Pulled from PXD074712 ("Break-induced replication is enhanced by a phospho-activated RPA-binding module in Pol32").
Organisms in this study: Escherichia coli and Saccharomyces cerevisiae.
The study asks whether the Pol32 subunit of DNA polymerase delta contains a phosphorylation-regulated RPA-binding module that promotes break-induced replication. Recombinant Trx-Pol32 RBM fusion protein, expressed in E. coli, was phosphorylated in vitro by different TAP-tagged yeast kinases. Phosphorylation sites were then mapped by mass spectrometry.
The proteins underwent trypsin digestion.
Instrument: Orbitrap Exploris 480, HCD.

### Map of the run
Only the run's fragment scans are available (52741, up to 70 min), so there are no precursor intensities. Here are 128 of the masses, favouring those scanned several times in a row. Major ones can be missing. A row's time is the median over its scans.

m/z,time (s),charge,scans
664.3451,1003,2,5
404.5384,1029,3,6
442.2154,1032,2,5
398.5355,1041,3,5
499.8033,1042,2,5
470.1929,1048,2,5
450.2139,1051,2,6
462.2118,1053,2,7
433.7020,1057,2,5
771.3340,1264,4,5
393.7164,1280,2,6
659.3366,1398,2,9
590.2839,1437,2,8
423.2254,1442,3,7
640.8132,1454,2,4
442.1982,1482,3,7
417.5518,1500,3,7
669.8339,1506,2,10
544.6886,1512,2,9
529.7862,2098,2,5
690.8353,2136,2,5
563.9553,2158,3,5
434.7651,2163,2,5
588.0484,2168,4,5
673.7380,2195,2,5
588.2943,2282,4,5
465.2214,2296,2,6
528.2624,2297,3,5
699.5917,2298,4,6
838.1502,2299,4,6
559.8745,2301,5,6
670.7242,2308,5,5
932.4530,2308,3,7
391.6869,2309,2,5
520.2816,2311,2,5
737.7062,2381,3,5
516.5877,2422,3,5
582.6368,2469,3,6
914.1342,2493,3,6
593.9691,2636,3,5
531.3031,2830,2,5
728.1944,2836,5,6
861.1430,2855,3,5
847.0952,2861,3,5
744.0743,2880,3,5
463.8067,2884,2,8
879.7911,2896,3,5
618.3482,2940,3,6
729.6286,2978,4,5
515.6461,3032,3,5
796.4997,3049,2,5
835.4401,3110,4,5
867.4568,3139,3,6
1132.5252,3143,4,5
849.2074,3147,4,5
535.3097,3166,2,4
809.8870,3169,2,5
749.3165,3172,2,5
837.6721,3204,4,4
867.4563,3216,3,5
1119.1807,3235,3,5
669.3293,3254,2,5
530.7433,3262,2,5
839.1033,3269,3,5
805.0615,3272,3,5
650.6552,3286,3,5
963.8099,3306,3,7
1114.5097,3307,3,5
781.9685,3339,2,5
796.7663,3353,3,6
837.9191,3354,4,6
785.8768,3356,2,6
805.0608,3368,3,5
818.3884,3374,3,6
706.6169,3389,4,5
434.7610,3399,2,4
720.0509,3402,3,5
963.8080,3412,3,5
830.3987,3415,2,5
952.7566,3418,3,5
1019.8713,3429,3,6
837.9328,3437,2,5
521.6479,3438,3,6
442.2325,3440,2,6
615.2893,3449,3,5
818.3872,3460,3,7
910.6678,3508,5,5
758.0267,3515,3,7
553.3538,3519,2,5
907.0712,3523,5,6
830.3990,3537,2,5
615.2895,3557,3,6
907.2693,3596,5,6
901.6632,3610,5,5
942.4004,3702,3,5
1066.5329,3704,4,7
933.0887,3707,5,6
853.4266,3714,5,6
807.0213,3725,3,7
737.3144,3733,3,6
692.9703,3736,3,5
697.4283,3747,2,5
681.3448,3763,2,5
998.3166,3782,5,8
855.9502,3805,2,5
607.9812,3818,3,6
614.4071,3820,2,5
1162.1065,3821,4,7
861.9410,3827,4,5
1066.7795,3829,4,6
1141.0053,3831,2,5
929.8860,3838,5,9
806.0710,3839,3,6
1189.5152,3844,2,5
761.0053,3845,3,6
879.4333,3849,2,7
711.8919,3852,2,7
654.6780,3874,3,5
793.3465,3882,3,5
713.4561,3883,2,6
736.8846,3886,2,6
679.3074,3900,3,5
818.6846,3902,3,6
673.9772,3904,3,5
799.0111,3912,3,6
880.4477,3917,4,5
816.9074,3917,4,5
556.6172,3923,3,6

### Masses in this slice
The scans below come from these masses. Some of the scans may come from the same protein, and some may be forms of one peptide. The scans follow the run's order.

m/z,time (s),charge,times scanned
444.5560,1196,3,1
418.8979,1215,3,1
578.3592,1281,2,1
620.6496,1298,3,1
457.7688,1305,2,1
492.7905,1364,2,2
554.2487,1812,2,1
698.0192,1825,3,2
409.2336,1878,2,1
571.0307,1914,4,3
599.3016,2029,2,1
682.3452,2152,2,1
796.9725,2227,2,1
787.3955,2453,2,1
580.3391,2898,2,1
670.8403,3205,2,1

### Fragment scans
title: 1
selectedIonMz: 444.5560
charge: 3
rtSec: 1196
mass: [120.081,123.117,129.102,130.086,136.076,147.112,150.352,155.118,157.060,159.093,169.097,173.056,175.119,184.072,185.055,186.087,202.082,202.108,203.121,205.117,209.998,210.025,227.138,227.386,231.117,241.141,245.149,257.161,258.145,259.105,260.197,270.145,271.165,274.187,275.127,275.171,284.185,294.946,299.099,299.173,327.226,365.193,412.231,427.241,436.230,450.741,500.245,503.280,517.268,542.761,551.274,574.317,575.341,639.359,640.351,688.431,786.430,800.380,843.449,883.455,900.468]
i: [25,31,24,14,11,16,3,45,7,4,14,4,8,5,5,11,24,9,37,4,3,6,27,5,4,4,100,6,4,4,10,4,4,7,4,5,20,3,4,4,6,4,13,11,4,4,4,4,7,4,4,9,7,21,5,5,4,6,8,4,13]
Assignment: VMSNGGFGGIHQK, 99%
Assigned peaks:
120.081 imm F
129.102 y1-18
130.086 y1-17
147.112 y1
203.121 a2
231.117 b2
257.161 y2-18
258.145 y2-17
259.105 int. SNG
275.171 y2
365.193 int. GGIH
412.231 y3
436.230 int. GIHQ
450.741 y9(2+)
542.761 y11-17(2+)
551.274 y11(2+)
639.359 y6
786.430 y7
843.449 y8
883.455 y9-17
900.468 y9

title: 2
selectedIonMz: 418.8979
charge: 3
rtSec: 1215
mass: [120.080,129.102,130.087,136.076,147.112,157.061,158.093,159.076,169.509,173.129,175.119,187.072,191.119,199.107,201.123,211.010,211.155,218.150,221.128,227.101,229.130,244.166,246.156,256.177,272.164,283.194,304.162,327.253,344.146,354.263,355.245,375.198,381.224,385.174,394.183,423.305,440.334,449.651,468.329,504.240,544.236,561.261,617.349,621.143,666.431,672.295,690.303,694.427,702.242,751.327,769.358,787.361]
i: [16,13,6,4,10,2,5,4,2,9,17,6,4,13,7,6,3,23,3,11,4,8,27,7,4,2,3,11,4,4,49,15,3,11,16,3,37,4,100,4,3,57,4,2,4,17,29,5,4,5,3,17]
Assignment: RVVLPEGEEAR, 99%
Assigned peaks:
120.080 b2-17(2+)
158.093 y1-17
159.076 int. EG-28
175.119 y1
187.072 int. EG
199.107 int. PE-28
227.101 int. PE
229.130 y2-17
246.156 y2
256.177 b2
283.194 b5(2+)
327.253 a3
355.245 b3
375.198 y3
385.174 y7-18(2+)
394.183 y7(2+)
440.334 a4
468.329 b4
504.240 y4
544.236 y5-17
561.261 y5
666.431 a6
672.295 y6-18
690.303 y6
694.427 b6
769.358 y7-18
787.361 y7

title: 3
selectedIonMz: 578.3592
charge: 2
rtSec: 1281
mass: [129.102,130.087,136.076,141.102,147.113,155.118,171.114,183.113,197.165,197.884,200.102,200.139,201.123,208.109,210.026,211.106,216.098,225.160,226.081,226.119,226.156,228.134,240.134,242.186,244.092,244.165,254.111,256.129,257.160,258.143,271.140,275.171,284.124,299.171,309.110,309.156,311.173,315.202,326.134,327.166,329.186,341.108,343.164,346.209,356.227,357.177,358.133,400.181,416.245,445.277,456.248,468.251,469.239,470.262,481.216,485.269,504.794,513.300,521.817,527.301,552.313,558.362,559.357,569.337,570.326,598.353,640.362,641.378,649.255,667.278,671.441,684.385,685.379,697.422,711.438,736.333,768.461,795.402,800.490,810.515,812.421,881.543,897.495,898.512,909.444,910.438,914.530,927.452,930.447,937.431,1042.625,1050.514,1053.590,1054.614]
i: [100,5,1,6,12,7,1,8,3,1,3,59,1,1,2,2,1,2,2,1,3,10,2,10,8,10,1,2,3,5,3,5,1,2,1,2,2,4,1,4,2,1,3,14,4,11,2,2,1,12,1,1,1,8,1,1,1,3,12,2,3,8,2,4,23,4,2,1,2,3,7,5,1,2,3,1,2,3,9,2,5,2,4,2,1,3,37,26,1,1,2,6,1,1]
Assignment: LKNELIVAQK, 99%
Assigned peaks:
129.102 y1-18
130.087 y1-17
147.113 y1
225.160 b2-17
242.186 b2
257.160 y2-18
258.143 y2-17
275.171 y2
299.171 int. VAQ
329.186 y3-17
346.209 y3
356.227 b3
357.177 int. NEL
445.277 y4
468.251 b4-17
470.262 int. NELI
485.269 b4
513.300 y9-17(2+)
521.817 y9(2+)
558.362 y5
598.353 b5
671.441 y6
711.438 b6
800.490 y7
810.515 b7
881.543 b8
897.495 y8-17
914.530 y8
1042.625 y9

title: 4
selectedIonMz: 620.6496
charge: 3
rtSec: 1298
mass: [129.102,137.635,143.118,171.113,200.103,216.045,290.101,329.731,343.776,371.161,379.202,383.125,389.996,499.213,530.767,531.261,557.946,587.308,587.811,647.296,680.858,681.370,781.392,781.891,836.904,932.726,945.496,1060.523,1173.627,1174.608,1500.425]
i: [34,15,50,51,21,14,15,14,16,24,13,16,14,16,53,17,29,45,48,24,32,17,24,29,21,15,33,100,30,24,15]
Assignment: VAQSDSVIN[+0.9840]GLKEENQK, 90%
Assigned peaks:
129.102 y1-18
143.118 a2
171.113 b2
200.103 int. AQ
379.202 y6-18(2+)
530.767 y9(2+)
587.308 y10(2+)
587.811 y10(2+) 13C
647.296 y5
781.392 y14(2+)
781.891 y14(2+) 13C
836.904 y15-17(2+)
945.496 y8
1060.523 y9
1173.627 y10

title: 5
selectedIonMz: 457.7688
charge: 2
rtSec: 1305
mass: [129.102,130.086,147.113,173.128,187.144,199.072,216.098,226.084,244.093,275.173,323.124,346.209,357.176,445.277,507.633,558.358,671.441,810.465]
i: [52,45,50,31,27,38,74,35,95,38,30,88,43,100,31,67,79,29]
Against scan 3, this peptide measures about 241.18 Da lighter. Recurring here: that scan's y1, y2, y3, y4, y5 and y6. Moved by the same mass: scan 3's b4 to 244.093 (b2 here), b5 to 357.176 (b3 here).
Assignment: NELIVAQK, 99%
Assigned peaks:
129.102 y1-18
130.086 y1-17
147.113 y1
216.098 a2
226.084 b2-18
244.093 b2
275.173 y2
346.209 y3
357.176 b3
445.277 y4
558.358 y5
671.441 y6

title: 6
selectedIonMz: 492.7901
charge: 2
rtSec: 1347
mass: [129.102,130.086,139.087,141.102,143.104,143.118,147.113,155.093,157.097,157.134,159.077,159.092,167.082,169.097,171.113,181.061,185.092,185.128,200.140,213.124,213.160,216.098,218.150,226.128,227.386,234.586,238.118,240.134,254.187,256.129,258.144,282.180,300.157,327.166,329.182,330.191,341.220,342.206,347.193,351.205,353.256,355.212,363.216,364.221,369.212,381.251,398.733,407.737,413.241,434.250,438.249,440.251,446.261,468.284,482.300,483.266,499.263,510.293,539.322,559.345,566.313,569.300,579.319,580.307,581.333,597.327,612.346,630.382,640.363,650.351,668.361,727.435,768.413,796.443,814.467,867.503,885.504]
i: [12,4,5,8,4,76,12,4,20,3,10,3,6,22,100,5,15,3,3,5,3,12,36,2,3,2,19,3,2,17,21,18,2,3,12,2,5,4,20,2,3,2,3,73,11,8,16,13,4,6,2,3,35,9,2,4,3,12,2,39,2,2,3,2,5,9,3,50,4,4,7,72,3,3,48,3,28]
Assignment: VASPAIVEAK, 99%
Assigned peaks:
129.102 y1-18
130.086 y1-17
141.102 int. PA-28
143.118 a2
147.113 y1
157.097 int. SP-28
157.134 int. AI-28
159.077 int. AS
167.082 int. SP-18
169.097 int. PA
171.113 b2
185.092 int. SP
185.128 int. AI
200.140 y2-18
213.160 int. IV
218.150 y2
238.118 int. ASP-18
240.134 b3-18
256.129 int. ASP
258.144 b3
282.180 int. PAI
300.157 int. VEA
327.166 int. ASPA
329.182 y3-18
347.193 y3
355.212 y7-18(2+)
364.221 y7(2+)
369.212 int. SPAI
381.251 int. PAIV
398.733 y8-18(2+)
407.737 y8(2+)
413.241 int. AIVE
434.250 y9-18(2+)
446.261 y4
510.293 int. PAIVE
539.322 b6
559.345 y5
581.333 int. PAIVEA
630.382 y6
727.435 y7
814.467 y8
885.504 y9

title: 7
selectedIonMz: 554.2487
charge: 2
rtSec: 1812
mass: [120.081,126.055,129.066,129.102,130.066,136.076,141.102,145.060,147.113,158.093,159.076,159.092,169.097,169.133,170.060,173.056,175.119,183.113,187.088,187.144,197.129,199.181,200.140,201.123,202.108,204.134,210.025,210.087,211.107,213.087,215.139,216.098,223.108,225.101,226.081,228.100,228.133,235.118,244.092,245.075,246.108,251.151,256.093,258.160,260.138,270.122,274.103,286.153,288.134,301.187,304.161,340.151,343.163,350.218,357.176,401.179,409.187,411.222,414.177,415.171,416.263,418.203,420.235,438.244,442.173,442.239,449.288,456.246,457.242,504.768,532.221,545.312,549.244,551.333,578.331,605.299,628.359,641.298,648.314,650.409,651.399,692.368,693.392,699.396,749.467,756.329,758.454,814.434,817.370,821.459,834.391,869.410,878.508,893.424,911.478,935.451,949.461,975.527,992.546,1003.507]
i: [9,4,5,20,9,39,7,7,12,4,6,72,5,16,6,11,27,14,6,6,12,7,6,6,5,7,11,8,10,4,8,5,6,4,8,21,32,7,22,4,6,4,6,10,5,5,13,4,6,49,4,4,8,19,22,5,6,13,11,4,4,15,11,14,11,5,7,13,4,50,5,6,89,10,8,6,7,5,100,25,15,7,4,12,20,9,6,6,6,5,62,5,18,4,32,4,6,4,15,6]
Assignment: DGTWVMNER, 99%
Assigned peaks:
145.060 a2
158.093 y1-17
159.092 imm W
173.056 b2
175.119 y1
246.108 a3
256.093 b3-18
274.103 b3
286.153 y2-18
304.161 y2
401.179 y3-17
409.187 y6-17(2+)
418.203 y3
442.173 b4-18
532.221 y4-17
549.244 y4
648.314 y5
817.370 y6-17
834.391 y6

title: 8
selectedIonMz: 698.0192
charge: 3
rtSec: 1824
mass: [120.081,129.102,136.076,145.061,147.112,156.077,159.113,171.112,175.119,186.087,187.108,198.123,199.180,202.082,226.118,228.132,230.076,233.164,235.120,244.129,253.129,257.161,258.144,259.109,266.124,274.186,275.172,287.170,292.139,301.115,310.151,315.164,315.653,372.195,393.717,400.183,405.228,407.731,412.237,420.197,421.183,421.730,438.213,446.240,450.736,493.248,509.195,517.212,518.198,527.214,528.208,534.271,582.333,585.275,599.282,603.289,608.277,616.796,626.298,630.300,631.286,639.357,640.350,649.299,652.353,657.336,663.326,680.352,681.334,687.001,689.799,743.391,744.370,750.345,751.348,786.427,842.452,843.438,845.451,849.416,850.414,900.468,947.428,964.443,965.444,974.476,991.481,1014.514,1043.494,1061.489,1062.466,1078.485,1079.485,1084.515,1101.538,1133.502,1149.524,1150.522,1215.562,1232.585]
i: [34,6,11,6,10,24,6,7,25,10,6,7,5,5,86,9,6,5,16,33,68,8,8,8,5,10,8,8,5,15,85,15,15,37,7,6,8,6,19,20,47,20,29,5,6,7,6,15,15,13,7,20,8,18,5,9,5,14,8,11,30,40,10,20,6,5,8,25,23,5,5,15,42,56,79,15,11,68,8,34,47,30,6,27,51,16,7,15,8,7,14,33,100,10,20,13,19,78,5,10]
Against scan 1, this peptide measures about 760.39 Da heavier. The peaks in common include that scan's y1, y2, y6, y7, y8, y9 and y9(2+).
Assignment: QPGDHILVMSNGGFGGIHQK, 99%
Assigned peaks:
120.081 imm F
129.102 y1-18
147.112 y1
198.123 a2
226.118 b2
228.132 int. GGI
257.161 y2-18
258.144 y2-17
259.109 b5-18(2+)
275.172 y2
315.653 b6-18(2+)
372.195 b7-18(2+)
393.717 y7(2+)
421.730 b8-18(2+)
450.736 y9(2+)
517.212 b5-18
518.198 b5-17
582.333 y5
608.277 y12-17(2+)
616.796 y12(2+)
630.300 b6-18
631.286 b6-17
639.357 y6
743.391 b7-18
744.370 b7-17
786.427 y7
842.452 b8-18
843.438 y8
900.468 y9
974.476 b9-17
1014.514 y10
1084.515 y11-17
1101.538 y11
1215.562 y12-17
1232.585 y12

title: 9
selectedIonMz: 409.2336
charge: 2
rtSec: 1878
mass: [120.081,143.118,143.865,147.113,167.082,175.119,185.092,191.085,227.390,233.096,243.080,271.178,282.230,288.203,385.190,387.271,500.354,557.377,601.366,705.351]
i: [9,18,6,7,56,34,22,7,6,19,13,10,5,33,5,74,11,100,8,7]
Assignment: EMGLVLR, 99%
Assigned peaks:
175.119 y1
233.096 a2
243.080 b2-18
271.178 y2-17
288.203 y2
387.271 y3
500.354 y4
557.377 y5

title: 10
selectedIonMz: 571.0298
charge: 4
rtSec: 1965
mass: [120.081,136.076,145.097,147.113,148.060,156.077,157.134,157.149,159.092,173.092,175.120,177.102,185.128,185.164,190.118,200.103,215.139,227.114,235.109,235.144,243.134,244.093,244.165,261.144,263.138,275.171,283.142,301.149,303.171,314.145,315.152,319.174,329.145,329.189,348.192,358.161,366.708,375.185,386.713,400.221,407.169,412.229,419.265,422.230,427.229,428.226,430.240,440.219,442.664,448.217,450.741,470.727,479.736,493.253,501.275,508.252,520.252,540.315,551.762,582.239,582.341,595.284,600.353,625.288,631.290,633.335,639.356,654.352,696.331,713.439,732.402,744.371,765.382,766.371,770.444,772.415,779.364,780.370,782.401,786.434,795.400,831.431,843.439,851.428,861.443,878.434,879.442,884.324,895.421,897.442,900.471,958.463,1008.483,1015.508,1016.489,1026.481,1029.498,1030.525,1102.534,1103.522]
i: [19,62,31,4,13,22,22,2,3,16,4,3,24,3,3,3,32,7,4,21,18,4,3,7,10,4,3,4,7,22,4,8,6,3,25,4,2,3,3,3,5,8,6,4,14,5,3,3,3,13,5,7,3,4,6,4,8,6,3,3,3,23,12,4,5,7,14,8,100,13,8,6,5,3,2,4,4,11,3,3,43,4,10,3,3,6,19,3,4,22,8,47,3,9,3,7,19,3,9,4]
Compared with scan 8, this peptide measures about 189.05 Da heavier. Shared peaks include that scan's y1, y2, y5, y6, y7, y8, y9 and y9(2+).
Assignment: TAQPGDHILVM[+15.9949]SN[+0.9840]GGFGGIHQK, 95%
Assigned peaks:
120.081 imm F
145.097 a2
147.113 y1
173.092 b2
275.171 y2
283.142 b3-18
301.149 b3
412.229 y3
422.230 y8(2+)
450.741 y9(2+)
508.252 y10(2+)
551.762 y11(2+)
582.341 y5
625.288 y12(2+)
639.356 y6
786.434 y7
843.439 y8
900.471 y9
1015.508 y10
1102.534 y11

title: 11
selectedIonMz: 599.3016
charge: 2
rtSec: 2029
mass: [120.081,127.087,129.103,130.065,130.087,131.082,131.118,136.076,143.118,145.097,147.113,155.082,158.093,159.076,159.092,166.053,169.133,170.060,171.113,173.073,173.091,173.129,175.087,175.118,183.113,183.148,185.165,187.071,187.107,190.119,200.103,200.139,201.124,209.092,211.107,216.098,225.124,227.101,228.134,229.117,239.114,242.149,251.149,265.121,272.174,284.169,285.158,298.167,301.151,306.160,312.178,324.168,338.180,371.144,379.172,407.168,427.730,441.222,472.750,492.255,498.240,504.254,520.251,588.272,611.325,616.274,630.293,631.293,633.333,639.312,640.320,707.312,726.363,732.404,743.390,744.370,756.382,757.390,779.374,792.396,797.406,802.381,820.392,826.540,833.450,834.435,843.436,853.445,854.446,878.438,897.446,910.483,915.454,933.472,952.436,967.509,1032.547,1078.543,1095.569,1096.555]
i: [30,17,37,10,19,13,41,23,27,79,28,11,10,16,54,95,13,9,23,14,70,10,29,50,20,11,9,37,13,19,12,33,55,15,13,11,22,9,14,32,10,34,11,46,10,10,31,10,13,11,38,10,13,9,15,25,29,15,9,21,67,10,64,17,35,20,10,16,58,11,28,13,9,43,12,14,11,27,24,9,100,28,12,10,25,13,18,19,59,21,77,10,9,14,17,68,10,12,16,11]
Assignment: TAQPGDHILVM[+15.9949], 99%
Assigned peaks:
145.097 a2
155.082 b2-18
166.053 y1
173.091 b2
201.124 y2-64
265.121 y2
301.151 b3
407.168 int. PGDH
504.254 y9-18(2+)
520.251 int. PGDHI
633.333 int. PGDHIL
707.312 b7
792.396 a8
802.381 b8-18
820.392 b8
833.450 y8-64
897.446 y8
915.454 b9-18
933.472 b9
1032.547 b10
1078.543 y10-18
1096.555 y10

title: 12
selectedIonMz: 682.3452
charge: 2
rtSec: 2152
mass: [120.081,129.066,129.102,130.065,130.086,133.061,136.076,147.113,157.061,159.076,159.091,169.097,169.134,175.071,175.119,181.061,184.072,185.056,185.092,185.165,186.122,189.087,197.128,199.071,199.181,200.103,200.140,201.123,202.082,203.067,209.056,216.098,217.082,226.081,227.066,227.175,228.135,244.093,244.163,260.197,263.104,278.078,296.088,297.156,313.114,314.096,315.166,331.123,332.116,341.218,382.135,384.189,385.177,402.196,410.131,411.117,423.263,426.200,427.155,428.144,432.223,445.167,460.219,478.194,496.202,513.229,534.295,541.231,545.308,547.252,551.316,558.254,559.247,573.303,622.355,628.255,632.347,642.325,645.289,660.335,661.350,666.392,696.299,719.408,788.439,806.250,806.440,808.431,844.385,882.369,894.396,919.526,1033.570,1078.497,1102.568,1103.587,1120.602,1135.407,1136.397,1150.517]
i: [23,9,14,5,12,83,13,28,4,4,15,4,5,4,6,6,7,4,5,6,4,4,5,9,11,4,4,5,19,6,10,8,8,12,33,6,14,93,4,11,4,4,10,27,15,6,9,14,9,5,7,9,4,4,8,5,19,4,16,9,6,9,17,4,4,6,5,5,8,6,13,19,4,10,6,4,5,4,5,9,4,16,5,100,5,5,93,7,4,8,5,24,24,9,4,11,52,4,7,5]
Assignment: DQSNLSPAQYLK, 99%
Assigned peaks:
129.102 y1-18
130.086 y1-17
136.076 imm Y
147.113 y1
169.097 int. PA
184.072 int. SN-18
185.092 int. SP
200.103 int. AQ
200.140 int. NL-28
201.123 int. LS
202.082 int. SN
216.098 a2
226.081 b2-18
227.066 b2-17
228.135 int. NL
244.093 b2
260.197 y2
297.156 int. PAQ
313.114 b3-18
314.096 b3-17
315.166 int. SNL
331.123 b3
384.189 int. SPAQ
402.196 int. SNLS
423.263 y3
427.155 b4-18
428.144 b4-17
445.167 b4
460.219 int. PAQY
534.295 y4-17
541.231 b5-17
551.316 y4
558.254 b5
573.303 int. PAQYL
622.355 y5
628.255 b6-17
645.289 b6
719.408 y6
806.440 y7
919.526 y8
1033.570 y9
1120.602 y10

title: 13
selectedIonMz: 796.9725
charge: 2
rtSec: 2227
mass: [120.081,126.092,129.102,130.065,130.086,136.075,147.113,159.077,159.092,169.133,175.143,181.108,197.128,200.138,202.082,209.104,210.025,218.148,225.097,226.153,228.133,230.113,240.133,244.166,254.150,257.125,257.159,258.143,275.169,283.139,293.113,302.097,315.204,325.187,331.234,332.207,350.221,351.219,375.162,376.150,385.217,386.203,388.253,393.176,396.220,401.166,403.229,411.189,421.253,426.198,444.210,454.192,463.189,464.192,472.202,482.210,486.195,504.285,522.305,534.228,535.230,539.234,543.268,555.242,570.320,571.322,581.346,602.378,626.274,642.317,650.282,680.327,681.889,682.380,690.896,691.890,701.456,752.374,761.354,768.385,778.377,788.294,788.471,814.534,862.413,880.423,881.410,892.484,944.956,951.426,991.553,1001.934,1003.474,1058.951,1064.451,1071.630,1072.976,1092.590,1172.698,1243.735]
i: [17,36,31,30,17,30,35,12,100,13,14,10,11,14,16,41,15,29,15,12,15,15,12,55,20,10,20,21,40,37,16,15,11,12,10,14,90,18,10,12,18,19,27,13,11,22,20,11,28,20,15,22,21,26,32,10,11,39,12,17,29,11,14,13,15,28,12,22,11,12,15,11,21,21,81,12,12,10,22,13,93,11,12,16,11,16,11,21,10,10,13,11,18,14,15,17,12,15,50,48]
Assignment: VLHATQELVTLGLAK, 99%
Assigned peaks:
129.102 y1-18
130.086 y1-17
147.113 y1
200.138 y2-18
218.148 y2
331.234 y3
332.207 b3-18
350.221 b3
388.253 y4
421.253 b4
504.285 b5-18
522.305 b5
602.378 y6
681.889 y13-18(2+)
682.380 y13-17(2+)
690.896 y13(2+)
701.456 y7
788.471 precursor-17(2+)
814.534 y8
892.484 b8
991.553 b9
1071.630 y10
1092.590 b10
1172.698 y11
1243.735 y12

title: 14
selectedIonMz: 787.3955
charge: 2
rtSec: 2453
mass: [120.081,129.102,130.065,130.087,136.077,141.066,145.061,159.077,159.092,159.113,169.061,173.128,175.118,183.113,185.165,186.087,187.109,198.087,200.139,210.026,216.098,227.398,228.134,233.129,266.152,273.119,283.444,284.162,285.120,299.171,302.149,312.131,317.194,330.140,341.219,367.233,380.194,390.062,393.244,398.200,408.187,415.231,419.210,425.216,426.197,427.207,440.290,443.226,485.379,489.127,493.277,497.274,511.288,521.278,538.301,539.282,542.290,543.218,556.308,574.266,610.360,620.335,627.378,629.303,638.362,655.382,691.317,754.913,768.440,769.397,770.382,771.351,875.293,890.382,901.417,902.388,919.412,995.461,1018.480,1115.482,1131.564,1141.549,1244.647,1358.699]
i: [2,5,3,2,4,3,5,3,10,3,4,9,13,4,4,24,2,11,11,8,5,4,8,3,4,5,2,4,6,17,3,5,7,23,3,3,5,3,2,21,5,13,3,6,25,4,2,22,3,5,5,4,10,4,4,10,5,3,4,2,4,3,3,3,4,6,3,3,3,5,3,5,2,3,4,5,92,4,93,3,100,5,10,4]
Assignment: GSANILVMPNMEAAR, 99%
Assigned peaks:
141.066 int. SA-18
145.061 b2
159.077 int. SA
175.118 y1
186.087 int. AN
198.087 b3-18
200.139 int. NI-28
216.098 b3
228.134 int. NI
273.119 int. SAN
299.171 int. ANI
312.131 b4-18
317.194 y3
330.140 b4
341.219 int. NIL
415.231 a5
425.216 b5-18
426.197 b5-17
440.290 int. NILV
443.226 b5
538.301 b6-18
539.282 b6-17
556.308 b6
627.378 a7
655.382 b7
691.317 y6
769.397 b8-17
771.351 y7-17
902.388 y8-17
919.412 y8
1018.480 y9
1131.564 y10
1244.647 y11
1358.699 y12

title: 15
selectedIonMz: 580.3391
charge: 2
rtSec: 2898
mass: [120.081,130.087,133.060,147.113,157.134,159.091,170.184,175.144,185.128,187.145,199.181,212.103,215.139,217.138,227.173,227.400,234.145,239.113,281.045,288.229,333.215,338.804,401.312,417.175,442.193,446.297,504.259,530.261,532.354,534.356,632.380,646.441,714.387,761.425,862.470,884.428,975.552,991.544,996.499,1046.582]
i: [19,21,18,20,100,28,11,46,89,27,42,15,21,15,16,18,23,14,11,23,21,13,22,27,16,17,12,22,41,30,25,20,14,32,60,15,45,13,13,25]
Assignment: LALTEWLVSK, 99%
Assigned peaks:
130.087 y1-17
147.113 y1
157.134 a2
159.091 imm W
185.128 b2
187.145 int. LT-28
215.139 int. LT
234.145 y2
333.215 y3
417.175 int. TEW
446.297 y4
530.261 int. LTEW
632.380 y5
714.387 b6
761.425 y6
862.470 y7
975.552 y8
1046.582 y9

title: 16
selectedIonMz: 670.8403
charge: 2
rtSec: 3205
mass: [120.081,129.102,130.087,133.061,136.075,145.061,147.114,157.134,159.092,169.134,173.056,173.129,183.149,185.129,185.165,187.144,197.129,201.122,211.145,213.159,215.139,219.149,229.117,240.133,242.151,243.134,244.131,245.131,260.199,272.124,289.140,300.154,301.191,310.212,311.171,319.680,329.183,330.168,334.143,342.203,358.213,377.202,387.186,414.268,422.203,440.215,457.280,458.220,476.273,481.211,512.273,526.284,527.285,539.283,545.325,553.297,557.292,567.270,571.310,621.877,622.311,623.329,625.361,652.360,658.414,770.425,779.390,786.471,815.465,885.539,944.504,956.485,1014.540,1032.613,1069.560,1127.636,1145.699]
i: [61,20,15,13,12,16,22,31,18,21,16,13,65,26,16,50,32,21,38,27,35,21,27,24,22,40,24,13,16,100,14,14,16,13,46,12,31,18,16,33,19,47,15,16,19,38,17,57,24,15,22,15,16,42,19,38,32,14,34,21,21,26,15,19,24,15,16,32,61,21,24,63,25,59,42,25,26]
Assignment: DGVIADFFVTEK, 99%
Assigned peaks:
120.081 imm F
129.102 y1-18
130.087 y1-17
145.061 a2
147.114 y1
173.056 b2
244.131 a3
272.124 b3
300.154 int. IAD
330.168 int. VTE
334.143 int. ADF
377.202 y3
476.273 y4
481.211 int. ADFF
526.284 y9-18(2+)
623.329 y5
956.485 y8
1069.560 y9
Likely also present: VPLFVQIGEVIK (2+, m/z 671.41): b2 197.129, y2 260.199, b3 310.212, b4 457.280, y6 658.414, y7 786.471, y8 885.539, y9 1032.613, y10 1145.699

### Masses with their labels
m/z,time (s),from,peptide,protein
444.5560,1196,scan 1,VMSNGGFGGIHQK,mpl
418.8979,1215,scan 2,RVVLPEGEEAR,maeB
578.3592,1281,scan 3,LKNELIVAQK,ygiM
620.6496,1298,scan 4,VAQSDSVIN[+0.9840]GLKEENQK,ygiM
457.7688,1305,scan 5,NELIVAQK,ygiM
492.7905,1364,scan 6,VASPAIVEAK,seqA
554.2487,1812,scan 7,DGTWVMNER,nlpE
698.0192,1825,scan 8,QPGDHILVMSNGGFGGIHQK,mpl
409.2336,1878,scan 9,EMGLVLR,metL
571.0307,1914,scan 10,TAQPGDHILVM[+15.9949]SN[+0.9840]GGFGGIHQK,mpl
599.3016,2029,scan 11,TAQPGDHILVM[+15.9949],mpl
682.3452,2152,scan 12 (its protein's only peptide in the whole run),DQSNLSPAQYLK,ydiH (rests on one peptide)
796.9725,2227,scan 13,VLHATQELVTLGLAK,maeB
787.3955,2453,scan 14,GSANILVMPNMEAAR,maeB
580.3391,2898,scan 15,LALTEWLVSK,ygiF
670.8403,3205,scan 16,DGVIADFFVTEK,mreB

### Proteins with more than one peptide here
- Scans 1, 8, 10 and 11: 4 peptides of UDP-N-acetylmuramate--L-alanyl-gamma-D-glutamyl-meso-2,6-diaminoheptandioate ligase (mpl, P37773). These scans cover residues 423-444 of its 457 residues.
- Scans 2, 13 and 14: 3 peptides of NADP-dependent malic enzyme (maeB, P76558). These scans cover residues 444-469 and 690-704 of its 759 residues.
- Scans 3, 4 and 5: 3 peptides of Uncharacterized protein YgiM (ygiM, P0ADU0). These scans cover residues 127-153 of its 206 residues.